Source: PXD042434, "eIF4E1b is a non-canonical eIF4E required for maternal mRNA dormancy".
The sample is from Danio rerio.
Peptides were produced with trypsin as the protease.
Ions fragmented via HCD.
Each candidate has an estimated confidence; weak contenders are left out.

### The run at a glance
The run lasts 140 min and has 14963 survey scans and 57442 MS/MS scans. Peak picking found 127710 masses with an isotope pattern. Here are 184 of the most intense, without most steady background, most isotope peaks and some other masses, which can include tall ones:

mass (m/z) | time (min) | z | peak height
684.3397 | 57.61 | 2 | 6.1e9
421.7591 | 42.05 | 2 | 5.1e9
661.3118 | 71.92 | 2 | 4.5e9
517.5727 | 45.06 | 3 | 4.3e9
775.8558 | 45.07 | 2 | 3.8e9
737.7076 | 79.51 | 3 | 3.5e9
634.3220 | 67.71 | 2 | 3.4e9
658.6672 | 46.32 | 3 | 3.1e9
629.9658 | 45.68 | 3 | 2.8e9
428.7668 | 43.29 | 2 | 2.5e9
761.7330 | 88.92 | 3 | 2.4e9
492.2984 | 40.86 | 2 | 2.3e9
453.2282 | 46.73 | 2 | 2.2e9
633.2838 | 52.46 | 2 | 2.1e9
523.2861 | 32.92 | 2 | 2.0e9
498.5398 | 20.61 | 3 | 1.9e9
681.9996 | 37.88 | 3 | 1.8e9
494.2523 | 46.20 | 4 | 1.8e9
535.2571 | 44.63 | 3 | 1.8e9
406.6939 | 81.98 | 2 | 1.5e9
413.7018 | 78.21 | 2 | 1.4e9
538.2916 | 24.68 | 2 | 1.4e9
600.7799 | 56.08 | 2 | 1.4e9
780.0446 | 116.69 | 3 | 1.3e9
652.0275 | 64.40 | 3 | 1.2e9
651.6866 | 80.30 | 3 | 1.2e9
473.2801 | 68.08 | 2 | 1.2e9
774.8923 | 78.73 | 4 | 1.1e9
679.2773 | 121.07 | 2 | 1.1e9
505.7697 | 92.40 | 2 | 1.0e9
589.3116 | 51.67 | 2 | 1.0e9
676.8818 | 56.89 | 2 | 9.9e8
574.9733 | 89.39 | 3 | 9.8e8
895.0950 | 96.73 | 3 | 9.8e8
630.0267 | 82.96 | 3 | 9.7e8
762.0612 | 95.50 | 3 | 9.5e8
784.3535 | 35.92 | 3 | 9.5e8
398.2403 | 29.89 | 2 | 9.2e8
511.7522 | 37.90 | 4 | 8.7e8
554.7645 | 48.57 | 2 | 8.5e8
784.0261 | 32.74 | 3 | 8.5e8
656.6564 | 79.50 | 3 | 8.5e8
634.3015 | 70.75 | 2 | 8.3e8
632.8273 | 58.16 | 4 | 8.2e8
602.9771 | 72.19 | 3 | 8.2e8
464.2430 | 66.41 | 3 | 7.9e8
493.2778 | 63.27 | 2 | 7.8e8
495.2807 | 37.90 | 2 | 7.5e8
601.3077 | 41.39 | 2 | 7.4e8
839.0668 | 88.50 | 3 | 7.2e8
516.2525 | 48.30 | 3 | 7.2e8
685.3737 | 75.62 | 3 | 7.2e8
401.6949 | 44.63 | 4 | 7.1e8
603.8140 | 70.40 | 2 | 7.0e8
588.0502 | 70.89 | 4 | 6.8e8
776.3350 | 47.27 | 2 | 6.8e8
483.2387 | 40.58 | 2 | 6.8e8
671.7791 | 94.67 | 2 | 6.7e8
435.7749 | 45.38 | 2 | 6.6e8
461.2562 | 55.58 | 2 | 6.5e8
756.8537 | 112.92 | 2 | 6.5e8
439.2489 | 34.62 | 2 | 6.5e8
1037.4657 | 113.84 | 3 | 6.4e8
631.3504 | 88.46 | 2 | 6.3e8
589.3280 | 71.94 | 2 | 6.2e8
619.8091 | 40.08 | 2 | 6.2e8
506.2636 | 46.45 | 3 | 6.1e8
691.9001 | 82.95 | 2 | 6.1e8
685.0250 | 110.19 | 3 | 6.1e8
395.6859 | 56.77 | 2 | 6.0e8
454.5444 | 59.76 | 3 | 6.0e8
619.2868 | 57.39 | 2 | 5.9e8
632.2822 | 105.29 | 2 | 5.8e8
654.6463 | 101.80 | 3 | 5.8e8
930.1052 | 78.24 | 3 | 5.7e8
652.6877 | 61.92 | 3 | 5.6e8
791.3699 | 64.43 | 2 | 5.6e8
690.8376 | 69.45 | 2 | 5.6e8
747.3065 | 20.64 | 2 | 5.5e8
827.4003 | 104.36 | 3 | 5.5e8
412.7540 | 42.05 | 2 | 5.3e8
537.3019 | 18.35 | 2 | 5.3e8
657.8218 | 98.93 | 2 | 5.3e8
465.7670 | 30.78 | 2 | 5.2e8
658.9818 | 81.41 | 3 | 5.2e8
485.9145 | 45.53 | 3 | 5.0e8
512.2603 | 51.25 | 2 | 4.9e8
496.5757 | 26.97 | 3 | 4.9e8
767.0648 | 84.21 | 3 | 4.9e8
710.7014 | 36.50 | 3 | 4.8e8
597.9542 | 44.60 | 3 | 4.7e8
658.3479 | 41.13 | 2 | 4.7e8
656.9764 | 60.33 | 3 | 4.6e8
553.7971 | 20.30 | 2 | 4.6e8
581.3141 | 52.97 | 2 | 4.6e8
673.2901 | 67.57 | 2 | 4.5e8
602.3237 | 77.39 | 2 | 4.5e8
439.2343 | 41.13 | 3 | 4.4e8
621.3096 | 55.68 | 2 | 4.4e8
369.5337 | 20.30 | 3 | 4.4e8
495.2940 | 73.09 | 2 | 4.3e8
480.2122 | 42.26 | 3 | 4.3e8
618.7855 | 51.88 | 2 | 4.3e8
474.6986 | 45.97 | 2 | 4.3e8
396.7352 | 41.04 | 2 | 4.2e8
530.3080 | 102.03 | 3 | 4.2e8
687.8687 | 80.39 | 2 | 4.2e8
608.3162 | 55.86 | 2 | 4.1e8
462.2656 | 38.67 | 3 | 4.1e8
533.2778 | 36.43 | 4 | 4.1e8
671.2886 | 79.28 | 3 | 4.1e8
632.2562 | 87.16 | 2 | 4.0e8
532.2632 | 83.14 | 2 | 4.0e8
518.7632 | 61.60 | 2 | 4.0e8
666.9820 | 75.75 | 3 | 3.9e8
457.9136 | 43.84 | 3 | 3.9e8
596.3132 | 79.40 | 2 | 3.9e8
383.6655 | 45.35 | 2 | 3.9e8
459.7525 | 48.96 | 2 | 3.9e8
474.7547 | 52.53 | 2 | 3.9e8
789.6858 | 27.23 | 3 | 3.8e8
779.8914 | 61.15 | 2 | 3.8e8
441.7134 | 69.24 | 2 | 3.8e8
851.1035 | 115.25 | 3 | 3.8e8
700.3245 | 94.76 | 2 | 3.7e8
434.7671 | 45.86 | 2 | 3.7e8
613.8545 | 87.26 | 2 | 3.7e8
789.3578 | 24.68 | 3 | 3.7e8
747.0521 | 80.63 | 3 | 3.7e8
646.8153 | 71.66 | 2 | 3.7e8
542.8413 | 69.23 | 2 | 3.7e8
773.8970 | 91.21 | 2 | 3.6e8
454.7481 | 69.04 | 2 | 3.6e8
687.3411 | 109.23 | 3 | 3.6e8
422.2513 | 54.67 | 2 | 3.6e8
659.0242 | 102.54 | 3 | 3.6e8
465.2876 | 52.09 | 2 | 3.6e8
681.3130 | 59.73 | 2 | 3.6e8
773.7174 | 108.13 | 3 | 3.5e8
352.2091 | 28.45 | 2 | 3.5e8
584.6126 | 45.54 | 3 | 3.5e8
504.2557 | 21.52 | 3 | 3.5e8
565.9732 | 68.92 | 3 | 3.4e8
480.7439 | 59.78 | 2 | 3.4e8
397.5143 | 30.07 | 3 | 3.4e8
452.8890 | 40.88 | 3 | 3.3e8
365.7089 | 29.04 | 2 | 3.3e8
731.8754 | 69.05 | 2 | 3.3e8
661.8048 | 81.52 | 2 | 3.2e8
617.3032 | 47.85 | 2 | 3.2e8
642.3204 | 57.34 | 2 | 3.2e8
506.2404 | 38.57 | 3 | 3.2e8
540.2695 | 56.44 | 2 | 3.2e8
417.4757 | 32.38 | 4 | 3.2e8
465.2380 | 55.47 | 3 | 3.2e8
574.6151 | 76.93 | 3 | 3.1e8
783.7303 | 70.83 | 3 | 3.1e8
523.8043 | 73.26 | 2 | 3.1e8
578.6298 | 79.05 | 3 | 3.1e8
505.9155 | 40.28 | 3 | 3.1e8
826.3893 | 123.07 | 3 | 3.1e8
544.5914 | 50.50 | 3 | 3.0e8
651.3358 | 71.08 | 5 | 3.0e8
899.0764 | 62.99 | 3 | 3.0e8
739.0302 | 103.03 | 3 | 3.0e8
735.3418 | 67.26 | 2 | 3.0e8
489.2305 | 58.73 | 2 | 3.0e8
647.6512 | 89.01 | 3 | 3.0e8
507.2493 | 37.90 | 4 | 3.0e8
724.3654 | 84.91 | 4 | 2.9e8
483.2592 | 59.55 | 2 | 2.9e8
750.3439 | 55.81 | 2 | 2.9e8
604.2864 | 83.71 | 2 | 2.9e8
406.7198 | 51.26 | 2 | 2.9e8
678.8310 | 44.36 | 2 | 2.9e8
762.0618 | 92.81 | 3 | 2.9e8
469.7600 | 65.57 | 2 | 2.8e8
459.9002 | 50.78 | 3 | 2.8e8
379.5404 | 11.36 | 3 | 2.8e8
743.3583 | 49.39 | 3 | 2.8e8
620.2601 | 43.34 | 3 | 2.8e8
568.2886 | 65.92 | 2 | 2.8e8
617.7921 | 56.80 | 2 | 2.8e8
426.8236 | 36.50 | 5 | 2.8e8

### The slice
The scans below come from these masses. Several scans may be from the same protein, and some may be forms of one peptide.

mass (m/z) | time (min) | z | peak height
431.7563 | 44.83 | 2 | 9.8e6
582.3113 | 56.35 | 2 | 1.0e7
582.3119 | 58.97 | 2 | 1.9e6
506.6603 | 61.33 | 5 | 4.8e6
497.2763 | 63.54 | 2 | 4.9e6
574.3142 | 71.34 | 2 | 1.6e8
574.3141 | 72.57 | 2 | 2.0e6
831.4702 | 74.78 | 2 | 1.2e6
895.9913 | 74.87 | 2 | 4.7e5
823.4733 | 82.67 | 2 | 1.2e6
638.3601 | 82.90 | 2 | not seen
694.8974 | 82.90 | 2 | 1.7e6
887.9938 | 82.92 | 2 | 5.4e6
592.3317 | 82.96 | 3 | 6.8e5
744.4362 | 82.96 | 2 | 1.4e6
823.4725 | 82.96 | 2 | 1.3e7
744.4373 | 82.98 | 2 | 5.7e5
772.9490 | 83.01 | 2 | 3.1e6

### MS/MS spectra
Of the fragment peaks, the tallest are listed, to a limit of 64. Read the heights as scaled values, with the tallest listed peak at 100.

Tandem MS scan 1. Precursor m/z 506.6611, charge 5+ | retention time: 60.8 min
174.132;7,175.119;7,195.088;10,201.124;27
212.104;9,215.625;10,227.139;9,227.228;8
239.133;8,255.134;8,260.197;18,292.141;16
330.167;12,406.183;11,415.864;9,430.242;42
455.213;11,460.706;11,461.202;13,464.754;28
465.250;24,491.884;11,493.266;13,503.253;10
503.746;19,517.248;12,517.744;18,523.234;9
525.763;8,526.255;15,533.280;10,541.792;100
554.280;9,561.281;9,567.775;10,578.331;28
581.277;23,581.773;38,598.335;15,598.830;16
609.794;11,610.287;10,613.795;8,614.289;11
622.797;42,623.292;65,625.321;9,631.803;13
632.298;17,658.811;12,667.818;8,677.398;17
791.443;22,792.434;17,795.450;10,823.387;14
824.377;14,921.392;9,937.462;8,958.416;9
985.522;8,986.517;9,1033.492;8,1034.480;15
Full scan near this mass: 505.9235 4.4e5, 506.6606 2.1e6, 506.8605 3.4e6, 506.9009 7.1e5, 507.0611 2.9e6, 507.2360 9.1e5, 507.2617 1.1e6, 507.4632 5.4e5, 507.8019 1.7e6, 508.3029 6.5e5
Top hit: SIEMHHQ[Deamidated]GLQTALPGHNVGFNIK (0.45); alternatively SIEMHHQGLQ[Deamidated]TALPGHNVGFNIK (0.35); alternatively SIEMHHQGLQTALPGHNVGFNIK as its M+1 isotope (0.05)
Fragment ions (top candidate): 260.197: y2 | 578.331: y5 | 677.398: y6 | 791.443: y7 | 464.754: y8(2+) | 985.522: y9 | 493.266: y9(2+) | 541.792: y10(2+) | 598.335: y11(2+) | 201.124: b2 | 330.167: b3 | 921.392: b8 | 1034.480: b9 | 517.744: b9(2+) | 581.773: b10(2+) | 632.298: b11(2+) | 667.818: b12(2+) | 533.280: y10-17(2+) | 623.292: b11-18(2+) | 658.811: b12-18(2+) | 503.253: precursor-17(5+) | 195.088: int(GH) | 292.141: int(PGH) | 406.183: int(PGHN) | 986.517: y9 iso1

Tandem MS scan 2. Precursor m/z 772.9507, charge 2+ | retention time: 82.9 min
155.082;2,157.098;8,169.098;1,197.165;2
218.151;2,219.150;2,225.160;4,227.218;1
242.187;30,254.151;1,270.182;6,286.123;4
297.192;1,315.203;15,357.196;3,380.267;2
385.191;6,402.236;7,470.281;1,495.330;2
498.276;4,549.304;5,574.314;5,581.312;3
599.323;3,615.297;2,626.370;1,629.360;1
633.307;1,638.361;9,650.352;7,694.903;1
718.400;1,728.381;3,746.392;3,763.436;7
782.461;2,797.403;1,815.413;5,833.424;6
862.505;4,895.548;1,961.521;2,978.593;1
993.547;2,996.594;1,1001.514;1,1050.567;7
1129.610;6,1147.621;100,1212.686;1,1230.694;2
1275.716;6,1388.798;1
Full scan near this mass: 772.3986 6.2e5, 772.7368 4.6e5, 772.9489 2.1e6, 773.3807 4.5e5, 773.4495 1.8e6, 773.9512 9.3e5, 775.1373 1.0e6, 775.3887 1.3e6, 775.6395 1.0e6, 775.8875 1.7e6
Top hit: GVLKPGMVLTFSPAK (0.99)
Fragment ions: 218.151: y2 | 315.203: y3 | 402.236: y4 | 549.304: y5 | 650.352: y6 | 763.436: y7 | 862.505: y8 | 993.547: y9 | 1050.567: y10 | 1147.621: y11 | 574.314: y11(2+) | 1275.716: y12 | 638.361: y12(2+) | 1388.798: y13 | 694.903: y13(2+) | 157.098: b2 | 270.182: b3 | 495.330: b5 | 782.461: b8 | 895.548: b9 | 996.594: b10 | 1230.694: b12 | 297.192: y3-18 | 1129.610: y11-18 | 629.360: y12-18(2+) | 380.267: b4-18 | 1212.686: b12-18 | 242.187: a3 | 155.082: int(PG) | 169.098: int(PA) | 286.123: int(PGM) | 385.191: int(PGMV) | 498.276: int(PGMVL) | 599.323: int(PGMVLT)

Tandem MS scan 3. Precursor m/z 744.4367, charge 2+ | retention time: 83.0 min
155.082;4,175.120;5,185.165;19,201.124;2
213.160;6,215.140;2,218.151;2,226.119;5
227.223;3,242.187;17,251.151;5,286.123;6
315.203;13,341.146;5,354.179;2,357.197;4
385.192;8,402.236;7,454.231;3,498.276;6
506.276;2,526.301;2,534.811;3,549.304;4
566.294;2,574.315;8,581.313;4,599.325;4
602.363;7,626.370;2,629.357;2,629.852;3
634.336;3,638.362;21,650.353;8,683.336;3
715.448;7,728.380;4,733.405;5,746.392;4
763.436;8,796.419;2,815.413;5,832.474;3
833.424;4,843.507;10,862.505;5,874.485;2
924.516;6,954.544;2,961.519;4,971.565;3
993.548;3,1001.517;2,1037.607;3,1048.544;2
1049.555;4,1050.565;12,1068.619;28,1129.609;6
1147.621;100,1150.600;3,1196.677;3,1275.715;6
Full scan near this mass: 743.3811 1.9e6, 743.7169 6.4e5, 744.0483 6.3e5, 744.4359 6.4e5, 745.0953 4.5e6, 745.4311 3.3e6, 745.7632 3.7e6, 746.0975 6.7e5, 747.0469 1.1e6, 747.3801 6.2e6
Compared with scan 2, the neutral mass is about 57.03 Da lighter. The two peak together, so the shorter may have broken off the longer in the ion source. Recurring here: that scan's y7, y8, y9, y10, y11, y11(2+), y12 and y12(2+). Moved by the same mass: that scan's b3 to 213.160 (b2 here).
Top hit: VLKPGMVLTFSPAK (0.99)
Fragment ions: 218.151: y2 | 315.203: y3 | 402.236: y4 | 549.304: y5 | 650.353: y6 | 763.436: y7 | 862.505: y8 | 993.548: y9 | 1050.565: y10 | 1147.621: y11 | 574.315: y11(2+) | 1275.715: y12 | 638.362: y12(2+) | 213.160: b2 | 626.370: b6 | 201.124: y2-17 | 1129.609: y11-18 | 629.357: y12-18(2+) | 629.852: y12-17(2+) | 185.165: a2 | 155.082: int(PG) | 215.140: int(LT) | 242.187: int(LK) | 286.123: int(PGM) | 385.192: int(PGMV) | 498.276: int(PGMVL) | 599.325: int(PGMVLT)

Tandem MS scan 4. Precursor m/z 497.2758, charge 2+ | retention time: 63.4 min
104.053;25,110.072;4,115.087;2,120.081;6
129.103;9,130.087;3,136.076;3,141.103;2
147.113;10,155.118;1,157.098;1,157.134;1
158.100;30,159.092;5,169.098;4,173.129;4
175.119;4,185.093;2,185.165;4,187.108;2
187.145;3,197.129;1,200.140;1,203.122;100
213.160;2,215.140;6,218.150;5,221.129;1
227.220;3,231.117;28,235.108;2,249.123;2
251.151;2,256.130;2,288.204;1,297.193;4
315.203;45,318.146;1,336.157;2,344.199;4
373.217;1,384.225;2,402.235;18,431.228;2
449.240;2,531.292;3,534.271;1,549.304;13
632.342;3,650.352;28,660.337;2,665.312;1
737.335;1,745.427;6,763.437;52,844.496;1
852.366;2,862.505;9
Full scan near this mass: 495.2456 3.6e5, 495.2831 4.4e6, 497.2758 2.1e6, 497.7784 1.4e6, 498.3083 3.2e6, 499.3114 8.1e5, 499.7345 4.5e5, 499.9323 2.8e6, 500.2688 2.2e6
Against scan 3, the neutral mass is about 494.32 Da lighter. Recurring here: that scan's y2, y3, y4, y5, y6, y7 and y8.
Top hit: MVLTFSPAK (0.99)
Fragment ions: 147.113: y1 | 218.150: y2 | 315.203: y3 | 402.235: y4 | 549.304: y5 | 650.352: y6 | 763.437: y7 | 862.505: y8 | 231.117: b2 | 344.199: b3 | 129.103: y1-18 | 130.087: y1-17 | 200.140: y2-18 | 297.193: y3-18 | 384.225: y4-18 | 531.292: y5-18 | 632.342: y6-18 | 745.427: y7-18 | 373.217: y7-18(2+) | 844.496: y8-18 | 203.122: a2 | 141.103: int(PA-28) | 157.098: int(SP-28) | 169.098: int(PA) | 185.093: int(SP) | 185.165: int(VL-28) | 187.145: int(LT-28) | 197.129: int(LT-18) | 213.160: int(VL) | 215.140: int(LT) | 221.129: int(TF-28) | 235.108: int(FS) | 249.123: int(TF) | 256.130: int(SPA) | 318.146: int(TFS-18) | 336.157: int(TFS) | 449.240: int(LTFS) | 104.053: imm M | 120.081: imm F

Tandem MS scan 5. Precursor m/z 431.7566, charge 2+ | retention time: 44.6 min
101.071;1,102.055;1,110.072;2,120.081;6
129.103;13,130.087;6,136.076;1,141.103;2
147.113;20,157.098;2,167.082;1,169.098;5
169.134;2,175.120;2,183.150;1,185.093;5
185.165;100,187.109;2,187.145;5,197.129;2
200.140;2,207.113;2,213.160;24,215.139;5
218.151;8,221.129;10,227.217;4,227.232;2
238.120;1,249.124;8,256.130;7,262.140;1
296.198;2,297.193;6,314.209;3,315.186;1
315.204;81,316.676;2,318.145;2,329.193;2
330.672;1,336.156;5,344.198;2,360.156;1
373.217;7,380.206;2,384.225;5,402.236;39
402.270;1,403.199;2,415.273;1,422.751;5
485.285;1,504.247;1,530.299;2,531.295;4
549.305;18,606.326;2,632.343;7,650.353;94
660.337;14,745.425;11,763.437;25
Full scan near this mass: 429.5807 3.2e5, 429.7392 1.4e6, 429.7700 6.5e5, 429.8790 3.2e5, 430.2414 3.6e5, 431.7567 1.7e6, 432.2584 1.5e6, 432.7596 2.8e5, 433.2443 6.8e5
Against scan 4, the neutral mass is about 131.04 Da lighter. Recurring here: that scan's y1, y2, y3, y4, y5, y6 and y7. Moved by the same mass: that scan's b3 to 213.160 (b2 here).
Top hit: VLTFSPAK (0.99)
Fragment ions: 147.113: y1 | 218.151: y2 | 315.204: y3 | 402.236: y4 | 549.305: y5 | 650.353: y6 | 763.437: y7 | 213.160: b2 | 314.209: b3 | 129.103: y1-18 | 130.087: y1-17 | 200.140: y2-18 | 297.193: y3-18 | 384.225: y4-18 | 531.295: y5-18 | 632.343: y6-18 | 316.676: y6-18(2+) | 745.425: y7-18 | 373.217: y7-18(2+) | 296.198: b3-18 | 530.299: b5-18 | 185.165: a2 | 422.751: precursor-18(2+) | 141.103: int(PA-28) | 157.098: int(SP-28) | 167.082: int(SP-18) | 169.098: int(PA) | 185.093: int(SP) | 187.145: int(LT-28) | 197.129: int(LT-18) | 215.139: int(LT) | 221.129: int(TF-28) | 238.120: int(SPA-18) | 249.124: int(TF) | 256.130: int(SPA) | 318.145: int(TFS-18) | 336.156: int(TFS) | 403.199: int(FSPA) | 120.081: imm F

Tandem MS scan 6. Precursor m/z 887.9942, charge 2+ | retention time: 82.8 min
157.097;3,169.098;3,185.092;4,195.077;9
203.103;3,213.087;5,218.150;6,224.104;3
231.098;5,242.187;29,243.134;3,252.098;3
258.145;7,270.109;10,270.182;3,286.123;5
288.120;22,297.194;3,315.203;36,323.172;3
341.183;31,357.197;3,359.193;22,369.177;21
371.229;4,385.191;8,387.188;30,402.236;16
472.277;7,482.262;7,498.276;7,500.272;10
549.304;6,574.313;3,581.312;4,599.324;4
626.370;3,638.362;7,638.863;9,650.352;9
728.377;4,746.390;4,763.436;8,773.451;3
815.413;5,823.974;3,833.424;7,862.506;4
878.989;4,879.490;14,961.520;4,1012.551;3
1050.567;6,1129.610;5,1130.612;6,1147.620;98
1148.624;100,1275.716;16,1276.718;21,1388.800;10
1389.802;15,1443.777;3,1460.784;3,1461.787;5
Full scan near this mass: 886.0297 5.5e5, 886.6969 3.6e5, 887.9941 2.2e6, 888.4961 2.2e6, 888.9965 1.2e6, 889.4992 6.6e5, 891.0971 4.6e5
Relative to scan 2, this peptide measures about 230.09 Da heavier. Shared peaks include that scan's y7, y8, y10, y11, y11(2+), y12, y12(2+) and y13. Moved by the same mass: scan 2's b2 to 387.188 (b4 here), b3 to 500.272 (b5 here), b8 to 1012.551 (b10 here), b12 to 1460.784 (b14 here).
Top hit: ETGVLKPGMVLTFSPAK (0.99)
Fragment ions: 218.150: y2 | 315.203: y3 | 402.236: y4 | 549.304: y5 | 650.352: y6 | 763.436: y7 | 862.506: y8 | 1050.567: y10 | 1147.620: y11 | 574.313: y11(2+) | 1275.716: y12 | 638.362: y12(2+) | 1388.800: y13 | 231.098: b2 | 288.120: b3 | 387.188: b4 | 500.272: b5 | 1012.551: b10 | 1460.784: b14 | 297.194: y3-18 | 1129.610: y11-18 | 213.087: b2-18 | 270.109: b3-18 | 369.177: b4-18 | 482.262: b5-18 | 203.103: a2 | 359.193: a4 | 472.277: a5 | 878.989: precursor-18(2+) | 157.097: int(GV) | 169.098: int(PA) | 185.092: int(SP) | 242.187: int(LK) | 258.145: int(TGV) | 270.182: int(GVL) | 286.123: int(PGM) | 371.229: int(TGVL) | 385.191: int(PGMV) | 498.276: int(PGMVL) | 599.324: int(PGMVLT) | 638.863: y12(2+) iso1 | 1130.612: y11-18 iso1 | 1148.624: y11 iso1 | 1276.718: y12 iso1 | 1389.802: y13 iso1

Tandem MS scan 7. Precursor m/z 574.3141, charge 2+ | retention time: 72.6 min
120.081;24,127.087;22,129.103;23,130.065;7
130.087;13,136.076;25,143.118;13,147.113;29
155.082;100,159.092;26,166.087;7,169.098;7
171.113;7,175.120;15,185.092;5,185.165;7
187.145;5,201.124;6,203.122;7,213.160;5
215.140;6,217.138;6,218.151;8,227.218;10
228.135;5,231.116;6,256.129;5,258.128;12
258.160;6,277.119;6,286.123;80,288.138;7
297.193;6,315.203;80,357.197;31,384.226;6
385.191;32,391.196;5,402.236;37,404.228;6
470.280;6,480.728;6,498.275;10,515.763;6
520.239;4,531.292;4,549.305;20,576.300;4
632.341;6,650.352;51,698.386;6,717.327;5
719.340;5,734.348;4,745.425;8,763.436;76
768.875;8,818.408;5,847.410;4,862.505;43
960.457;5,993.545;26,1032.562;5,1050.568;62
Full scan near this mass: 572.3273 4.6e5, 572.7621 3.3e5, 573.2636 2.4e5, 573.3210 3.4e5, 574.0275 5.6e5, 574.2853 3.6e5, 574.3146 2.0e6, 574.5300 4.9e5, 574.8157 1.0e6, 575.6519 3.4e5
Compared with scan 4, this peptide measures about 154.08 Da heavier. Recurring here: that scan's y1, y2, y3, y4, y5, y6, y7 and y8. Moved by the same mass: that scan's b2 to 385.191 (b4 here), b3 to 498.275 (b5 here).
Top hit: PGMVLTFSPAK (0.99)
Fragment ions: 147.113: y1 | 218.151: y2 | 315.203: y3 | 402.236: y4 | 549.305: y5 | 650.352: y6 | 763.436: y7 | 862.505: y8 | 993.545: y9 | 1050.568: y10 | 155.082: b2 | 286.123: b3 | 385.191: b4 | 498.275: b5 | 129.103: y1-18 | 130.087: y1-17 | 201.124: y2-17 | 297.193: y3-18 | 384.226: y4-18 | 531.292: y5-18 | 632.341: y6-18 | 745.425: y7-18 | 1032.562: y10-18 | 127.087: a2 | 258.128: a3 | 357.197: a4 | 470.280: a5 | 169.098: int(PA) | 185.092: int(SP) | 185.165: int(VL-28) | 187.145: int(LT-28) | 203.122: int(MV-28) | 213.160: int(VL) | 215.140: int(LT) | 231.116: int(MV) | 256.129: int(SPA) | 288.138: int(GMV) | 120.081: imm F

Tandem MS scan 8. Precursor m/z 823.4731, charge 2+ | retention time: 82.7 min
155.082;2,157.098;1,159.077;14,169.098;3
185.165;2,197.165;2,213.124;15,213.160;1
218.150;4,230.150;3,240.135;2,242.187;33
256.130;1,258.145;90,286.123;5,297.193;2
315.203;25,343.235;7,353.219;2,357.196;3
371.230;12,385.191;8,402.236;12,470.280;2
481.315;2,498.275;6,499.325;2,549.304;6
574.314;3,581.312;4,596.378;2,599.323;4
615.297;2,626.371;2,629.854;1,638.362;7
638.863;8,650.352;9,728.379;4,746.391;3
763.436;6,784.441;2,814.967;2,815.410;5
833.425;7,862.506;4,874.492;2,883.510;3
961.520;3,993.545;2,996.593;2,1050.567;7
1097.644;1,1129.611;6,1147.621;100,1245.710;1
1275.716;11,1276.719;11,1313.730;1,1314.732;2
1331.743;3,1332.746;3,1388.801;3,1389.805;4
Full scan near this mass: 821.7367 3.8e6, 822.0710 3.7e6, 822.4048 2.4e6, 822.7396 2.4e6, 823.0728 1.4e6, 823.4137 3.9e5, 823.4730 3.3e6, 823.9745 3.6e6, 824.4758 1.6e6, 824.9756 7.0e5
Against scan 2, this peptide measures about 101.04 Da heavier. The peaks in common include that scan's y8, y9, y10, y11, y11(2+), y12, y12(2+) and y13. Shifted by that mass: scan 2's b2 to 258.145 (b3 here), b3 to 371.230 (b4 here), b5 to 596.378 (b6 here), b8 to 883.510 (b9 here), b9 to 996.593 (b10 here).
Top hit: TGVLKPGMVLTFSPAK (0.99)
Fragment ions: 218.150: y2 | 315.203: y3 | 402.236: y4 | 549.304: y5 | 650.352: y6 | 763.436: y7 | 862.506: y8 | 993.545: y9 | 1050.567: y10 | 1147.621: y11 | 574.314: y11(2+) | 1275.716: y12 | 638.362: y12(2+) | 1388.801: y13 | 159.077: b2 | 258.145: b3 | 371.230: b4 | 499.325: b5 | 596.378: b6 | 784.441: b8 | 883.510: b9 | 996.593: b10 | 1097.644: b11 | 1331.743: b13 | 297.193: y3-18 | 1129.611: y11-18 | 629.854: y12-17(2+) | 240.135: b3-18 | 353.219: b4-18 | 481.315: b5-18 | 1313.730: b13-18 | 230.150: a3 | 343.235: a4 | 814.967: precursor-17(2+) | 155.082: int(PG) | 157.098: int(GV) | 169.098: int(PA) | 185.165: int(VL-28) | 213.160: int(VL) | 242.187: int(LK) | 256.130: int(SPA) | 286.123: int(PGM) | 385.191: int(PGMV) | 498.275: int(PGMVL) | 599.323: int(PGMVLT) | 638.863: y12(2+) iso1 | 1276.719: y12 iso1 | 1314.732: b13-18 iso1 | 1332.746: b13 iso1 | 1389.805: y13 iso1

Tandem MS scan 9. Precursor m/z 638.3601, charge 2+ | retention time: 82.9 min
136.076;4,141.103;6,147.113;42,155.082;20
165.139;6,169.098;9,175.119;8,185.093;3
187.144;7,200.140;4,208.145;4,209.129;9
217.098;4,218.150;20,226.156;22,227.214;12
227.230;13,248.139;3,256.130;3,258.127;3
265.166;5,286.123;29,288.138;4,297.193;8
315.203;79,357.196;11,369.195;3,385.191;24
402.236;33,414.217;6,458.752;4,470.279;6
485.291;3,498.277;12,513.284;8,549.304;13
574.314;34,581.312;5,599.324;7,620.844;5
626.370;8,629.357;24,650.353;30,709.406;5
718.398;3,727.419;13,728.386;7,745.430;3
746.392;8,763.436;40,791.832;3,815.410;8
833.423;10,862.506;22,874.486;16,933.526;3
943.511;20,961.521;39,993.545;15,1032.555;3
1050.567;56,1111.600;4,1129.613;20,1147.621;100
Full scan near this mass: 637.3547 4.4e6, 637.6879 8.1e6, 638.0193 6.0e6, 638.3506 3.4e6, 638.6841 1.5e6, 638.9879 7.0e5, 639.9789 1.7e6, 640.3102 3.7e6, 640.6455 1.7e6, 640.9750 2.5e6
Compared with scan 7, the neutral mass is about 128.09 Da heavier. The peaks in common include scan 7's y3, y4, y5, y6, y7, y8, y9 and y10. Moved by the same mass: scan 7's b3 to 414.217 (b4 here), b4 to 513.284 (b5 here), b5 to 626.370 (b6 here).
Top hit: KPGMVLTFSPAK (0.99)
Fragment ions: 147.113: y1 | 218.150: y2 | 315.203: y3 | 402.236: y4 | 549.304: y5 | 650.353: y6 | 763.436: y7 | 862.506: y8 | 993.545: y9 | 1050.567: y10 | 1147.621: y11 | 574.314: y11(2+) | 226.156: b2 | 414.217: b4 | 513.284: b5 | 626.370: b6 | 727.419: b7 | 874.486: b8 | 961.521: b9 | 1129.613: b11 | 200.140: y2-18 | 297.193: y3-18 | 745.430: y7-18 | 1032.555: y10-18 | 208.145: b2-18 | 209.129: b2-17 | 265.166: b3-18 | 709.406: b7-18 | 943.511: b9-18 | 1111.600: b11-18 | 485.291: a5 | 933.526: a9 | 629.357: precursor-18(2+) | 141.103: int(PA-28) | 155.082: int(PG) | 169.098: int(PA) | 185.093: int(SP) | 256.130: int(SPA) | 286.123: int(PGM) | 288.138: int(GMV) | 385.191: int(PGMV) | 498.277: int(PGMVL) | 599.324: int(PGMVLT)

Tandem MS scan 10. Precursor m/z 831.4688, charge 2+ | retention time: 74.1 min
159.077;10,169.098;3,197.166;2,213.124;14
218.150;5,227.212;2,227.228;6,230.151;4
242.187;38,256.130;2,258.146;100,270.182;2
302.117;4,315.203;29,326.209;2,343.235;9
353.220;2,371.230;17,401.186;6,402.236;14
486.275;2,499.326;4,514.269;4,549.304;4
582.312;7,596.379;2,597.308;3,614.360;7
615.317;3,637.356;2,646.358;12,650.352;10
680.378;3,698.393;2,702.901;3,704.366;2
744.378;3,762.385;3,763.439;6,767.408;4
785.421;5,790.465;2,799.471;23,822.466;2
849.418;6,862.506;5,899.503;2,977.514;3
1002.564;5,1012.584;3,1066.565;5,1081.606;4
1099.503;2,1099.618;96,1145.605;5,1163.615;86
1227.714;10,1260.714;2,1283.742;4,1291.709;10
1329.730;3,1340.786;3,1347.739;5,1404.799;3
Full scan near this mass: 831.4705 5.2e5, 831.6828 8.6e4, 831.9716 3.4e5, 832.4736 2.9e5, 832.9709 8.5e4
Against scan 8, the neutral mass is about 15.99 Da heavier. Recurring here: scan 8's b6, y2, y3, y4, y5, y6, y7 and y8. Shifted by that mass: that scan's b9 to 899.503, b10 to 1012.584, b13 to 1347.739, y10 to 1066.565, y11 to 1163.615.
Top hit: TGVLKPGM[Oxidation]VLTFSPAK (0.99)
Fragment ions: 218.150: y2 | 315.203: y3 | 402.236: y4 | 549.304: y5 | 650.352: y6 | 763.439: y7 | 862.506: y8 | 1066.565: y10 | 1163.615: y11 | 582.312: y11(2+) | 1291.709: y12 | 646.358: y12(2+) | 1404.799: y13 | 702.901: y13(2+) | 159.077: b2 | 258.146: b3 | 371.230: b4 | 499.326: b5 | 596.379: b6 | 899.503: b9 | 1012.584: b10 | 1260.714: b12 | 1347.739: b13 | 1002.564: y10-64 | 1099.618: y11-64 | 1145.605: y11-18 | 1227.714: y12-64 | 614.360: y12-64(2+) | 637.356: y12-18(2+) | 353.220: b4-18 | 1283.742: b13-64 | 1329.730: b13-18 | 230.151: a3 | 343.235: a4 | 799.471: precursor-64(2+) | 822.466: precursor-18(2+) | 169.098: int(PA) | 242.187: int(LK) | 256.130: int(SPA) | 270.182: int(GVL) | 302.117: int(PGM[Oxidation]) | 401.186: int(PGM[Oxidation]V) | 514.269: int(PGM[Oxidation]VL) | 615.317: int(PGM[Oxidation]VLT)

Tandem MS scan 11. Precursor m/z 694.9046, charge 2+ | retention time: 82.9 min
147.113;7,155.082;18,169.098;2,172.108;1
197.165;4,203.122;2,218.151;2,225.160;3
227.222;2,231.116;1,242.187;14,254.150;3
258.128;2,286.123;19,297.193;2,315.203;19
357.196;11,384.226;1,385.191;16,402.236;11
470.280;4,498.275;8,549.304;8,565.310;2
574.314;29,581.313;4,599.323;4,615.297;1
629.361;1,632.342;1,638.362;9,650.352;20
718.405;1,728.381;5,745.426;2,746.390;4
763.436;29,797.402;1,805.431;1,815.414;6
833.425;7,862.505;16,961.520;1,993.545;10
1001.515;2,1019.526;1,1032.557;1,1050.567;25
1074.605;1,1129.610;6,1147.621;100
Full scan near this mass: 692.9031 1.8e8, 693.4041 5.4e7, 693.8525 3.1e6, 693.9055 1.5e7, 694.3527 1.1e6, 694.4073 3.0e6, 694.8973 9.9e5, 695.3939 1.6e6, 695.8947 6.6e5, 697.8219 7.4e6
Against scan 3, the neutral mass is about 99.06 Da lighter. Shared peaks include scan 3's y6, y7, y8, y9, y10, y11, y11(2+) and y12(2+).
Top hit: LKPGMVLTFSPAK (0.99)
Fragment ions: 147.113: y1 | 218.151: y2 | 315.203: y3 | 402.236: y4 | 549.304: y5 | 650.352: y6 | 763.436: y7 | 862.505: y8 | 993.545: y9 | 1050.567: y10 | 1147.621: y11 | 574.314: y11(2+) | 638.362: y12(2+) | 242.187: b2 | 1074.605: b10 | 297.193: y3-18 | 384.226: y4-18 | 632.342: y6-18 | 745.426: y7-18 | 1032.557: y10-18 | 1129.610: y11-18 | 565.310: y11-18(2+) | 629.361: y12-18(2+) | 225.160: b2-17 | 155.082: int(PG) | 169.098: int(PA) | 203.122: int(MV-28) | 231.116: int(MV) | 286.123: int(PGM) | 385.191: int(PGMV) | 498.275: int(PGMVL) | 599.323: int(PGMVLT)

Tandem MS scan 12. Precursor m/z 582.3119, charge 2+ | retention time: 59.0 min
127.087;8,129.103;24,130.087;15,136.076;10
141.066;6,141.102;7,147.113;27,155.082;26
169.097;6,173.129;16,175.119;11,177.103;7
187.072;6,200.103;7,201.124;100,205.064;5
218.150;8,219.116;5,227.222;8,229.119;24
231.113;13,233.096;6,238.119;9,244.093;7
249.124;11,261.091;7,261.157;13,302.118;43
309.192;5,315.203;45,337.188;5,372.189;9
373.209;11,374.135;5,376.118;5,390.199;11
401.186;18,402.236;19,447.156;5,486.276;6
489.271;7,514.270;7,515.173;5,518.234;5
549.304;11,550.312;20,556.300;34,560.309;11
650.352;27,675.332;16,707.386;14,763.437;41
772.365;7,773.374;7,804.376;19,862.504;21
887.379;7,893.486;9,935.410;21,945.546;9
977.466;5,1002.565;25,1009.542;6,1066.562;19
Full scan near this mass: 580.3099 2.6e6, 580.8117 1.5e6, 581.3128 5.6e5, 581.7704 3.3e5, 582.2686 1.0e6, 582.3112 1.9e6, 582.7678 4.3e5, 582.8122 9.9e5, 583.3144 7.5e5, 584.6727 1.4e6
Relative to scan 7, the neutral mass is about 16.00 Da heavier. Recurring here: that scan's y1, y2, y3, y4, y5, y6, y7 and y8. Shifted by that mass: that scan's b3 to 302.118, b4 to 401.186, b5 to 514.270, y9 to 1009.542, y10 to 1066.562.
Top hit: PGM[Oxidation]VLTFSPAK (0.99)
Fragment ions: 147.113: y1 | 218.150: y2 | 315.203: y3 | 402.236: y4 | 549.304: y5 | 650.352: y6 | 763.437: y7 | 862.504: y8 | 1009.542: y9 | 1066.562: y10 | 155.082: b2 | 302.118: b3 | 401.186: b4 | 514.270: b5 | 129.103: y1-18 | 130.087: y1-17 | 201.124: y2-17 | 945.546: y9-64 | 1002.565: y10-64 | 238.119: b3-64 | 337.188: b4-64 | 127.087: a2 | 486.276: a5 | 550.312: precursor-64(2+) | 141.102: int(PA-28) | 169.097: int(PA) | 205.064: int(GM[Oxidation]) | 231.113: int(TF-18) | 249.124: int(TF)

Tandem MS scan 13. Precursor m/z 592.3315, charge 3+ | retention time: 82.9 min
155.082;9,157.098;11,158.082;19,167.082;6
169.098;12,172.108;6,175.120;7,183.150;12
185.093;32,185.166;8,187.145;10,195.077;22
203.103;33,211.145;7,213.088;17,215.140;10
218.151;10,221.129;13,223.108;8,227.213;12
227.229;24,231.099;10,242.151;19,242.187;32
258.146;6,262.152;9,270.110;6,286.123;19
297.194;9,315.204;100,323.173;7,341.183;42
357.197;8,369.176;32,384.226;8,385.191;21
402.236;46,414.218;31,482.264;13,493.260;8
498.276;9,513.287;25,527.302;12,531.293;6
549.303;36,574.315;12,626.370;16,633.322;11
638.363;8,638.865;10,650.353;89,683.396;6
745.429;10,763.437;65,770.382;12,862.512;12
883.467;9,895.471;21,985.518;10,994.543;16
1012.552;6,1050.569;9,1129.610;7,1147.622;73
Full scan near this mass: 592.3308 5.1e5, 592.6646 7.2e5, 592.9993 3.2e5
Same neutral mass as scan 6, at another charge and at about the same time. Shared peaks include scan 6's y5, y6, y7, y8, y10, y11, y11(2+) and y12(2+).
Top hit: ETGVLKPGMVLTFSPAK (0.99)
Fragment ions: 218.151: y2 | 315.204: y3 | 402.236: y4 | 549.303: y5 | 650.353: y6 | 763.437: y7 | 862.512: y8 | 1050.569: y10 | 1147.622: y11 | 574.315: y11(2+) | 638.363: y12(2+) | 231.099: b2 | 1012.552: b10 | 297.194: y3-18 | 384.226: y4-18 | 531.293: y5-18 | 633.322: y6-17 | 745.429: y7-18 | 1129.610: y11-18 | 213.088: b2-18 | 270.110: b3-18 | 369.176: b4-18 | 482.264: b5-18 | 895.471: b9-18 | 994.543: b10-18 | 203.103: a2 | 155.082: int(PG) | 157.098: int(GV) | 167.082: int(SP-18) | 169.098: int(PA) | 185.093: int(SP) | 187.145: int(LT-28) | 215.140: int(LT) | 242.187: int(LK) | 258.146: int(TGV) | 286.123: int(PGM) | 385.191: int(PGMV) | 414.218: int(KPGM) | 498.276: int(PGMVL) | 638.865: y12(2+) iso1

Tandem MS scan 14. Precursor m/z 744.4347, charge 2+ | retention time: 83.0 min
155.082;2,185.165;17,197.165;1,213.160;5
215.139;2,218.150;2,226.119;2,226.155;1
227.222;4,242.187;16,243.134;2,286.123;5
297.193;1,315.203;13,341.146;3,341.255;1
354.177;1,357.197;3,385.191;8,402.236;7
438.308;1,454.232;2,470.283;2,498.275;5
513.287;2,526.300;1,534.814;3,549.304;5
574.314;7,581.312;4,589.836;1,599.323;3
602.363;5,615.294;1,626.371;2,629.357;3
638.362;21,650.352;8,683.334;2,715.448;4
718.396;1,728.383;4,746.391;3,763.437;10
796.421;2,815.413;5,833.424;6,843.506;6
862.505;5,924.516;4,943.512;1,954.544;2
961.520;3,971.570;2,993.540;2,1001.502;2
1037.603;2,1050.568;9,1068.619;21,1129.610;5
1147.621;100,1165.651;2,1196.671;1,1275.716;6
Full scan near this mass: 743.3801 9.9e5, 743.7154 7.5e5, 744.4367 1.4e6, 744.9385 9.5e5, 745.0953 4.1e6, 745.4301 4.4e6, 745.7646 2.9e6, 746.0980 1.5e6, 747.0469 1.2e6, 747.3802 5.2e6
The same precursor as scan 3 and at about the same time. Recurring here: that scan's y7, y8, y9, y10, y11, y11(2+), y12 and y12(2+).
Top hit: VLKPGMVLTFSPAK (0.99)
Fragment ions: 218.150: y2 | 315.203: y3 | 402.236: y4 | 549.304: y5 | 650.352: y6 | 763.437: y7 | 862.505: y8 | 993.540: y9 | 1050.568: y10 | 1147.621: y11 | 574.314: y11(2+) | 1275.716: y12 | 638.362: y12(2+) | 213.160: b2 | 341.255: b3 | 438.308: b4 | 626.371: b6 | 297.193: y3-18 | 1129.610: y11-18 | 629.357: y12-18(2+) | 534.814: b10-18(2+) | 185.165: a2 | 155.082: int(PG) | 215.139: int(LT) | 226.155: int(KP) | 242.187: int(LK) | 286.123: int(PGM) | 385.191: int(PGMV) | 498.275: int(PGMVL) | 599.323: int(PGMVLT)

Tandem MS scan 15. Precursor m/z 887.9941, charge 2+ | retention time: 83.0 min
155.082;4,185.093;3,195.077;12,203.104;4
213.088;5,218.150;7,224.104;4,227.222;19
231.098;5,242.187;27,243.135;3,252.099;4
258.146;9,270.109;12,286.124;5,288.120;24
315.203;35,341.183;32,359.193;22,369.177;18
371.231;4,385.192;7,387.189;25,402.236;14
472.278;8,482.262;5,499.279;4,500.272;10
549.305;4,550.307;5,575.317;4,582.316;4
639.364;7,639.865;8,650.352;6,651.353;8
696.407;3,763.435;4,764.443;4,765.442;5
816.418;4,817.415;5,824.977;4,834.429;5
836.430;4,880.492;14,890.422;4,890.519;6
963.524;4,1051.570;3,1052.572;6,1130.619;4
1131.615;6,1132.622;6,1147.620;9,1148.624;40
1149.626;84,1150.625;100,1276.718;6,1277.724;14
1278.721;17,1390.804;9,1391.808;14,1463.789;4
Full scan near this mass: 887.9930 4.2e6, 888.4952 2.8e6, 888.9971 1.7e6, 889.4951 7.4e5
The same precursor as scan 6 and at about the same time. The peaks in common include scan 6's b5, y2, y3, y4, y5, y6, y7 and y11.
Top hit: ETGVLKPGMVLTFSPAK (0.99)
Fragment ions: 218.150: y2 | 315.203: y3 | 402.236: y4 | 549.305: y5 | 650.352: y6 | 763.435: y7 | 1147.620: y11 | 231.098: b2 | 288.120: b3 | 387.189: b4 | 500.272: b5 | 213.088: b2-18 | 270.109: b3-18 | 369.177: b4-18 | 482.262: b5-18 | 203.104: a2 | 359.193: a4 | 472.278: a5 | 258.146: int(TGV) | 286.124: int(PGM) | 371.231: int(TGVL) | 385.192: int(PGMV)

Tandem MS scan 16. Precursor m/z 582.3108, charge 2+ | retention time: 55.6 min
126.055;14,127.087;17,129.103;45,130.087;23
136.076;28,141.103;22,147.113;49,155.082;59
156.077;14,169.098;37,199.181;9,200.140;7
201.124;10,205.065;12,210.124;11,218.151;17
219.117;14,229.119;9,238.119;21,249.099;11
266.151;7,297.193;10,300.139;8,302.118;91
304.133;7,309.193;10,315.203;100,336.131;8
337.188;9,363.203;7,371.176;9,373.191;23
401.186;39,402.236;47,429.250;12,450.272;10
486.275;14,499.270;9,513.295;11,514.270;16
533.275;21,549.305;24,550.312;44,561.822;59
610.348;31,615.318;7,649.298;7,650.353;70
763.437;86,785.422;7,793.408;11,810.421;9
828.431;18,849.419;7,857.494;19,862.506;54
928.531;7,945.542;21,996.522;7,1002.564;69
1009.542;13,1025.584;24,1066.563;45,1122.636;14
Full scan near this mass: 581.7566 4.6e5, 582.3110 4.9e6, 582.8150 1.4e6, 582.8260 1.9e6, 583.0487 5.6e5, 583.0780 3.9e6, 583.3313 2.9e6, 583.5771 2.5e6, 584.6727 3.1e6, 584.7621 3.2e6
The same precursor as scan 12, but 3 min earlier. Shared peaks include scan 12's y3, y4, y5, y6, y7, y8, y9 and y10.
Top hit: PGM[Oxidation]VLTFSPAK (0.99)
Fragment ions: 147.113: y1 | 218.151: y2 | 315.203: y3 | 402.236: y4 | 549.305: y5 | 650.353: y6 | 763.437: y7 | 862.506: y8 | 1009.542: y9 | 1066.563: y10 | 155.082: b2 | 302.118: b3 | 401.186: b4 | 514.270: b5 | 615.318: b6 | 849.419: b8 | 129.103: y1-18 | 130.087: y1-17 | 200.140: y2-18 | 201.124: y2-17 | 297.193: y3-18 | 266.151: y5-18(2+) | 945.542: y9-64 | 1002.564: y10-64 | 238.119: b3-64 | 337.188: b4-64 | 450.272: b5-64 | 785.422: b8-64 | 127.087: a2 | 373.191: a4 | 486.275: a5 | 550.312: precursor-64(2+) | 141.103: int(PA-28) | 169.098: int(PA) | 205.065: int(GM[Oxidation]) | 304.133: int(GM[Oxidation]V)

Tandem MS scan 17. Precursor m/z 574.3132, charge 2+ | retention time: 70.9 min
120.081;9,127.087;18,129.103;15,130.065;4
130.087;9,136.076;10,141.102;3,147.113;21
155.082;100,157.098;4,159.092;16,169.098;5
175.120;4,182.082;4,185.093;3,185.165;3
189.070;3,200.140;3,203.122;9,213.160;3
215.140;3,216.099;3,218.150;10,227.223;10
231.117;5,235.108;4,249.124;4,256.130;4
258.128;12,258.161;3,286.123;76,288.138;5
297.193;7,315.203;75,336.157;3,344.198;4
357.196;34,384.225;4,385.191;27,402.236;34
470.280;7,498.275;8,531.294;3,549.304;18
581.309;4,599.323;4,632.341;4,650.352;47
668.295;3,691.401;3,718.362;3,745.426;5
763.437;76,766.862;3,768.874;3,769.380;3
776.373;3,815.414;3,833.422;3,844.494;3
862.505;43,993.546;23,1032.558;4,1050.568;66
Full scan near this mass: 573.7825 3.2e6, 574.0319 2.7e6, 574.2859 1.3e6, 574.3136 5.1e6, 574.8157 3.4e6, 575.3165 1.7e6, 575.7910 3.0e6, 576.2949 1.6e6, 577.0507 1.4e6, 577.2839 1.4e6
The same precursor as scan 7, but 2 min earlier. Shared peaks include scan 7's y3, y4, y5, y6, y7, y8, y9 and y10.
Top hit: PGMVLTFSPAK (0.99)
Fragment ions: 147.113: y1 | 218.150: y2 | 315.203: y3 | 402.236: y4 | 549.304: y5 | 650.352: y6 | 763.437: y7 | 862.505: y8 | 993.546: y9 | 1050.568: y10 | 155.082: b2 | 286.123: b3 | 385.191: b4 | 498.275: b5 | 599.323: b6 | 833.422: b8 | 129.103: y1-18 | 130.087: y1-17 | 200.140: y2-18 | 297.193: y3-18 | 384.225: y4-18 | 531.294: y5-18 | 632.341: y6-18 | 745.426: y7-18 | 844.494: y8-18 | 1032.558: y10-18 | 581.309: b6-18 | 815.414: b8-18 | 127.087: a2 | 258.128: a3 | 357.196: a4 | 470.280: a5 | 141.102: int(PA-28) | 157.098: int(SP-28) | 169.098: int(PA) | 185.093: int(SP) | 185.165: int(VL-28) | 189.070: int(GM) | 203.122: int(MV-28) | 213.160: int(VL) | 215.140: int(LT) | 231.117: int(MV) | 235.108: int(FS) | 249.124: int(TF) | 256.130: int(SPA) | 288.138: int(GMV) | 336.157: int(TFS) | 344.198: int(MVL) | 120.081: imm F

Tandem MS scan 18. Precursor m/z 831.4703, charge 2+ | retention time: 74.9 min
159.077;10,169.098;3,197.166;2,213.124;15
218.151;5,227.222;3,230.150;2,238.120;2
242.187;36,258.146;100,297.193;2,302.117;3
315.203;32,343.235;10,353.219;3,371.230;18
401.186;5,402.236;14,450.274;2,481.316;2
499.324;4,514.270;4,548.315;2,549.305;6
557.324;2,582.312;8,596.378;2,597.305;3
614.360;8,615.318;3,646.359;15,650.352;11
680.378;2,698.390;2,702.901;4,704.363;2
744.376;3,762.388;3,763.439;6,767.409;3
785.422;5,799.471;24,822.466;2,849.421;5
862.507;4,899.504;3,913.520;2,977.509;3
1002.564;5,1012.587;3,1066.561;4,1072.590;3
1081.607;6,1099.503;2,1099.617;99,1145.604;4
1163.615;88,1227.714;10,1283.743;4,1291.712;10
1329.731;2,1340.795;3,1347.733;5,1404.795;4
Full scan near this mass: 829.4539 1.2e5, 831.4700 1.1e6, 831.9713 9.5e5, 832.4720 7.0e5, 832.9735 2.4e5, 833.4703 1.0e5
The same precursor as scan 10. Recurring here: that scan's y8, y10, y11, y11(2+), y12, y12(2+), y13 and y13(2+).
Top hit: TGVLKPGM[Oxidation]VLTFSPAK (0.99)
Fragment ions: 218.151: y2 | 315.203: y3 | 402.236: y4 | 549.305: y5 | 650.352: y6 | 763.439: y7 | 862.507: y8 | 1066.561: y10 | 1163.615: y11 | 582.312: y11(2+) | 1291.712: y12 | 646.359: y12(2+) | 1404.795: y13 | 702.901: y13(2+) | 159.077: b2 | 258.146: b3 | 371.230: b4 | 499.324: b5 | 596.378: b6 | 899.504: b9 | 1012.587: b10 | 557.324: b11(2+) | 1347.733: b13 | 297.193: y3-18 | 1002.564: y10-64 | 1099.617: y11-64 | 1145.604: y11-18 | 1227.714: y12-64 | 614.360: y12-64(2+) | 1340.795: y13-64 | 353.219: b4-18 | 481.316: b5-18 | 548.315: b11-18(2+) | 1283.743: b13-64 | 1329.731: b13-18 | 230.150: a3 | 343.235: a4 | 799.471: precursor-64(2+) | 822.466: precursor-18(2+) | 169.098: int(PA) | 242.187: int(LK) | 302.117: int(PGM[Oxidation]) | 401.186: int(PGM[Oxidation]V) | 514.270: int(PGM[Oxidation]VL) | 615.318: int(PGM[Oxidation]VLT)

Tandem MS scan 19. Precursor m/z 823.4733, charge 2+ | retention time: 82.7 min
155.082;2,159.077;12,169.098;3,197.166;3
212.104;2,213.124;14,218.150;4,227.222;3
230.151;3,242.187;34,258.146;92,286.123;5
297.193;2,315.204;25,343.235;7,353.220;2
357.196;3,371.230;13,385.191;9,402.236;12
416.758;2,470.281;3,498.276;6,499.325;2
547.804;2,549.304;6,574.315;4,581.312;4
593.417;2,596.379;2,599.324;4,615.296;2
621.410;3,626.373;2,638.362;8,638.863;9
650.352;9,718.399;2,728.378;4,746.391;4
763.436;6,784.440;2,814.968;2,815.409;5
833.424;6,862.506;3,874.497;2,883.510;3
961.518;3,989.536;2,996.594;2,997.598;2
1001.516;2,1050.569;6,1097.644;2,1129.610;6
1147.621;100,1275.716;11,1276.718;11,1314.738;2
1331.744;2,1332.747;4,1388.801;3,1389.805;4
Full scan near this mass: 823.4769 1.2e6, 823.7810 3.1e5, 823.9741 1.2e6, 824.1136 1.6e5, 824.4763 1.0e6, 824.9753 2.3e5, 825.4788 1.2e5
Same precursor as scan 8 and at about the same time. Shared peaks include that scan's y7, y8, y10, y11, y11(2+), y12, y12(2+) and y13.
Top hit: TGVLKPGMVLTFSPAK (0.99)
Fragment ions: 218.150: y2 | 315.204: y3 | 402.236: y4 | 549.304: y5 | 650.352: y6 | 763.436: y7 | 862.506: y8 | 1050.569: y10 | 1147.621: y11 | 574.315: y11(2+) | 1275.716: y12 | 638.362: y12(2+) | 1388.801: y13 | 159.077: b2 | 258.146: b3 | 371.230: b4 | 499.325: b5 | 596.379: b6 | 784.440: b8 | 883.510: b9 | 996.594: b10 | 1097.644: b11 | 1331.744: b13 | 297.193: y3-18 | 1129.610: y11-18 | 353.220: b4-18 | 230.151: a3 | 343.235: a4 | 155.082: int(PG) | 169.098: int(PA) | 242.187: int(LK) | 286.123: int(PGM) | 385.191: int(PGMV) | 498.276: int(PGMVL) | 599.324: int(PGMVLT) | 638.863: y12(2+) iso1 | 997.598: b10 iso1 | 1276.718: y12 iso1 | 1332.747: b13 iso1 | 1389.805: y13 iso1

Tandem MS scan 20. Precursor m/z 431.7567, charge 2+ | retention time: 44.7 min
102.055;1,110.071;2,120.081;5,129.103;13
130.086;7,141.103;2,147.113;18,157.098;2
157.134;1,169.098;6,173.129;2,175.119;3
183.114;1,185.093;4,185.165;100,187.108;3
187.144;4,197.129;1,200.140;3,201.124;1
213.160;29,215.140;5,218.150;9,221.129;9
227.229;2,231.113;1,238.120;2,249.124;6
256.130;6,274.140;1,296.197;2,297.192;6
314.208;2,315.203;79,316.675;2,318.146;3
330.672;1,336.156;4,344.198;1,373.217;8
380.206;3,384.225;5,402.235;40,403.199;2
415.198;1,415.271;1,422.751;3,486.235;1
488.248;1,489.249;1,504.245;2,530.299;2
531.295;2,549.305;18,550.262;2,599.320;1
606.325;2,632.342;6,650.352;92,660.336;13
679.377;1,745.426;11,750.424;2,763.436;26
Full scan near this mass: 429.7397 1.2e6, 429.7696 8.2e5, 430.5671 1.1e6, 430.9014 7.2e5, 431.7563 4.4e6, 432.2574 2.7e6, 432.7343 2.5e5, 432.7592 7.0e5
Same precursor as scan 5 and at about the same time. Shared peaks include that scan's b3, y1, y2, y3, y4, y5, y6 and y7.
Top hit: VLTFSPAK (0.99)
Fragment ions: 147.113: y1 | 218.150: y2 | 315.203: y3 | 402.235: y4 | 549.305: y5 | 650.352: y6 | 763.436: y7 | 213.160: b2 | 314.208: b3 | 129.103: y1-18 | 130.086: y1-17 | 200.140: y2-18 | 201.124: y2-17 | 297.192: y3-18 | 384.225: y4-18 | 531.295: y5-18 | 632.342: y6-18 | 316.675: y6-18(2+) | 745.426: y7-18 | 373.217: y7-18(2+) | 296.197: b3-18 | 530.299: b5-18 | 185.165: a2 | 422.751: precursor-18(2+) | 141.103: int(PA-28) | 157.098: int(SP-28) | 169.098: int(PA) | 185.093: int(SP) | 187.144: int(LT-28) | 197.129: int(LT-18) | 215.140: int(LT) | 221.129: int(TF-28) | 231.113: int(TF-18) | 238.120: int(SPA-18) | 249.124: int(TF) | 256.130: int(SPA) | 318.146: int(TFS-18) | 336.156: int(TFS) | 403.199: int(FSPA) | 120.081: imm F

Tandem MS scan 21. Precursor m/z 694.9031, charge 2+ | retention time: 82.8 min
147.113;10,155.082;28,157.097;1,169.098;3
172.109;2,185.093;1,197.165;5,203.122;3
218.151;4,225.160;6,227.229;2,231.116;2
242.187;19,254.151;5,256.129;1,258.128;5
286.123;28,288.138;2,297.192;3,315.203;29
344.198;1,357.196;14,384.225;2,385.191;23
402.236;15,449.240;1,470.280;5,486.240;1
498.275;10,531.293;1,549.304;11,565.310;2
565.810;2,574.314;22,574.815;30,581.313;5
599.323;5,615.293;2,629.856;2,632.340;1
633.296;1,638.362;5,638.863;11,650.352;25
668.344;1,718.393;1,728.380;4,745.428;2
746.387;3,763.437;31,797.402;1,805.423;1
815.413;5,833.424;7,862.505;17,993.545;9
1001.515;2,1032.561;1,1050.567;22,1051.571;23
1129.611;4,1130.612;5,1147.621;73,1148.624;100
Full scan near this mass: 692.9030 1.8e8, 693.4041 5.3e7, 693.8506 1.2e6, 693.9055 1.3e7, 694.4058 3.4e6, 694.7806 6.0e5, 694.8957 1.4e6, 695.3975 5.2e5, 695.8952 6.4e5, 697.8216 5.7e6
Same precursor as scan 11 and at about the same time. Recurring here: that scan's y6, y7, y8, y9, y10, y11, y11(2+) and y12(2+).
Top hit: LKPGMVLTFSPAK (0.99)
Fragment ions: 147.113: y1 | 218.151: y2 | 315.203: y3 | 402.236: y4 | 549.304: y5 | 650.352: y6 | 763.437: y7 | 862.505: y8 | 993.545: y9 | 1050.567: y10 | 1147.621: y11 | 574.314: y11(2+) | 638.362: y12(2+) | 242.187: b2 | 297.192: y3-18 | 384.225: y4-18 | 531.293: y5-18 | 632.340: y6-18 | 745.428: y7-18 | 1032.561: y10-18 | 1129.611: y11-18 | 565.310: y11-18(2+) | 225.160: b2-17 | 155.082: int(PG) | 157.097: int(SP-28) | 169.098: int(PA) | 185.093: int(SP) | 203.122: int(MV-28) | 231.116: int(MV) | 256.129: int(SPA) | 286.123: int(PGM) | 288.138: int(GMV) | 385.191: int(PGMV) | 449.240: int(LTFS) | 498.275: int(PGMVL) | 599.323: int(PGMVLT) | 565.810: y11-18(2+) iso1 | 574.815: y11(2+) iso1 | 1051.571: y10 iso1 | 1130.612: y11-18 iso1 | 1148.624: y11 iso1

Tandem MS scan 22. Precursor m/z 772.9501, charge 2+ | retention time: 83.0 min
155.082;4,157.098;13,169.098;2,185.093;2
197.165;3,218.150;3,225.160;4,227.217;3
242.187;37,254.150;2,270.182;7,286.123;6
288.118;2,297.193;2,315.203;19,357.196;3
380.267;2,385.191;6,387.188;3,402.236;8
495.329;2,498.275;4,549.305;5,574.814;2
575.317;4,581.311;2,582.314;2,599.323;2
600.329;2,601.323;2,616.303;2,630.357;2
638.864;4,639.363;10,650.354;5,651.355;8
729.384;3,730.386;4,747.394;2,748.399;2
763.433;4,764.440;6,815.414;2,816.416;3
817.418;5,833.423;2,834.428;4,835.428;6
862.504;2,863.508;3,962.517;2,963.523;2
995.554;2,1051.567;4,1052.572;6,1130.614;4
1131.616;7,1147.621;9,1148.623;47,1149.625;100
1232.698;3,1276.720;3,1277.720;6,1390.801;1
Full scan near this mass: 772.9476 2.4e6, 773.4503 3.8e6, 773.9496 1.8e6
Same precursor as scan 2 and at about the same time. Recurring here: that scan's y2, y3, y4, y5, y6, y7, y8 and y11.
Top hit: GVLKPGMVLTFSPAK (0.99)
Fragment ions: 218.150: y2 | 315.203: y3 | 402.236: y4 | 549.305: y5 | 650.354: y6 | 763.433: y7 | 862.504: y8 | 1147.621: y11 | 157.098: b2 | 270.182: b3 | 495.329: b5 | 297.193: y3-18 | 380.267: b4-18 | 242.187: a3 | 764.440: precursor-17(2+) | 286.123: int(PGM) | 385.191: int(PGMV) | 498.275: int(PGMVL) | 599.323: int(PGMVLT)

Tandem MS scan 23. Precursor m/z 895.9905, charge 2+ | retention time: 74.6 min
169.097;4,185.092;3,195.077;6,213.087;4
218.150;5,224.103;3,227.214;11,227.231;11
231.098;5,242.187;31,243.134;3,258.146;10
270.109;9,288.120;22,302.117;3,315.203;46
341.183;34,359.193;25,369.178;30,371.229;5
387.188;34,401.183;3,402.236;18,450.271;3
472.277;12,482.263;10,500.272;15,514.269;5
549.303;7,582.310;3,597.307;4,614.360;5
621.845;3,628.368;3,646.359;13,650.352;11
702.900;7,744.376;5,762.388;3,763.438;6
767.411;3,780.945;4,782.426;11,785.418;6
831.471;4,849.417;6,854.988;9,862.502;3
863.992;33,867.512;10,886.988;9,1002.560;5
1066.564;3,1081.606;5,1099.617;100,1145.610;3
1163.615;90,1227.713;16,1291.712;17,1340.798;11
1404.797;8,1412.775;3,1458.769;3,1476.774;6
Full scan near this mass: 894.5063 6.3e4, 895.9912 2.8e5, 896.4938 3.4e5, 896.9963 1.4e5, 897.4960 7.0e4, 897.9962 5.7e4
Relative to scan 6, the neutral mass is about 15.99 Da heavier. The peaks in common include scan 6's b5, y2, y3, y4, y5, y6, y7 and y8. Shifted by that mass, divided by the ion's charge: that scan's b14 to 1476.774, y10 to 1066.564, y11 to 1163.615, y11(2+) to 582.310, y12 to 1291.712.
Top hit: ETGVLKPGM[Oxidation]VLTFSPAK (0.95)
Fragment ions: 218.150: y2 | 315.203: y3 | 402.236: y4 | 549.303: y5 | 650.352: y6 | 763.438: y7 | 862.502: y8 | 1066.564: y10 | 1163.615: y11 | 582.310: y11(2+) | 1291.712: y12 | 646.359: y12(2+) | 1404.797: y13 | 702.900: y13(2+) | 780.945: y15(2+) | 831.471: y16(2+) | 231.098: b2 | 288.120: b3 | 387.188: b4 | 500.272: b5 | 628.368: b6 | 621.845: b12(2+) | 1476.774: b14 | 1002.560: y10-64 | 1099.617: y11-64 | 1145.610: y11-18 | 1227.713: y12-64 | 614.360: y12-64(2+) | 1340.798: y13-64 | 213.087: b2-18 | 270.109: b3-18 | 369.178: b4-18 | 482.263: b5-18 | 1412.775: b14-64 | 1458.769: b14-18 | 359.193: a4 | 472.277: a5 | 863.992: precursor-64(2+) | 886.988: precursor-18(2+) | 169.097: int(PA) | 185.092: int(SP) | 242.187: int(LK) | 258.146: int(TGV) | 302.117: int(PGM[Oxidation]) | 371.229: int(TGVL) | 401.183: int(PGM[Oxidation]V) | 514.269: int(PGM[Oxidation]VL)

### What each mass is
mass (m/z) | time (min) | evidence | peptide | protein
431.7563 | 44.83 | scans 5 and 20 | VLTFSPAK | eef1a1l3
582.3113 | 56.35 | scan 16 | PGM[Oxidation]VLTFSPAK | eef1a1l3
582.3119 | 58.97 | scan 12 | PGM[Oxidation]VLTFSPAK | eef1a1l3
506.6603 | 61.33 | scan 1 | SIEMHHQ[Deamidated]GLQTALPGHNVGFNIK (modification uncertain) | eef1a1l3
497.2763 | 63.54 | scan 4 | MVLTFSPAK | eef1a1l3
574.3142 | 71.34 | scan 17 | PGMVLTFSPAK | eef1a1l3
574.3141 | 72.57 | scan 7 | PGMVLTFSPAK | eef1a1l3
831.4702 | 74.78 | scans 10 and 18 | TGVLKPGM[Oxidation]VLTFSPAK | eef1a1l3
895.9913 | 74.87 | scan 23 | ETGVLKPGM[Oxidation]VLTFSPAK | eef1a1l3
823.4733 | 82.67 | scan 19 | TGVLKPGMVLTFSPAK | eef1a1l3
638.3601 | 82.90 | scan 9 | KPGMVLTFSPAK | eef1a1l3
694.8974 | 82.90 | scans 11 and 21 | LKPGMVLTFSPAK | eef1a1l3
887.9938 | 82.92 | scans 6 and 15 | ETGVLKPGMVLTFSPAK | eef1a1l3
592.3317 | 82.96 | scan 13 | ETGVLKPGMVLTFSPAK | eef1a1l3
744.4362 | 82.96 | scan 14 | VLKPGMVLTFSPAK | eef1a1l3
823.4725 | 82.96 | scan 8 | TGVLKPGMVLTFSPAK | eef1a1l3
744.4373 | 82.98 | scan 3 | VLKPGMVLTFSPAK | eef1a1l3
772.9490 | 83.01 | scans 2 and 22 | GVLKPGMVLTFSPAK | eef1a1l3

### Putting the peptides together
- Scans 1, 2, 3, 4, 5, 6, 7, 8, 9, 10, 11, 12, 13, 14, 15, 16, 17, 18, 19, 20, 21, 22 and 23: 10 peptides of Elongation factor 1-alpha (eef1a1l3, Q7ZWA1). These scans cover residues 293-309 and 316-338 of its 483 residues.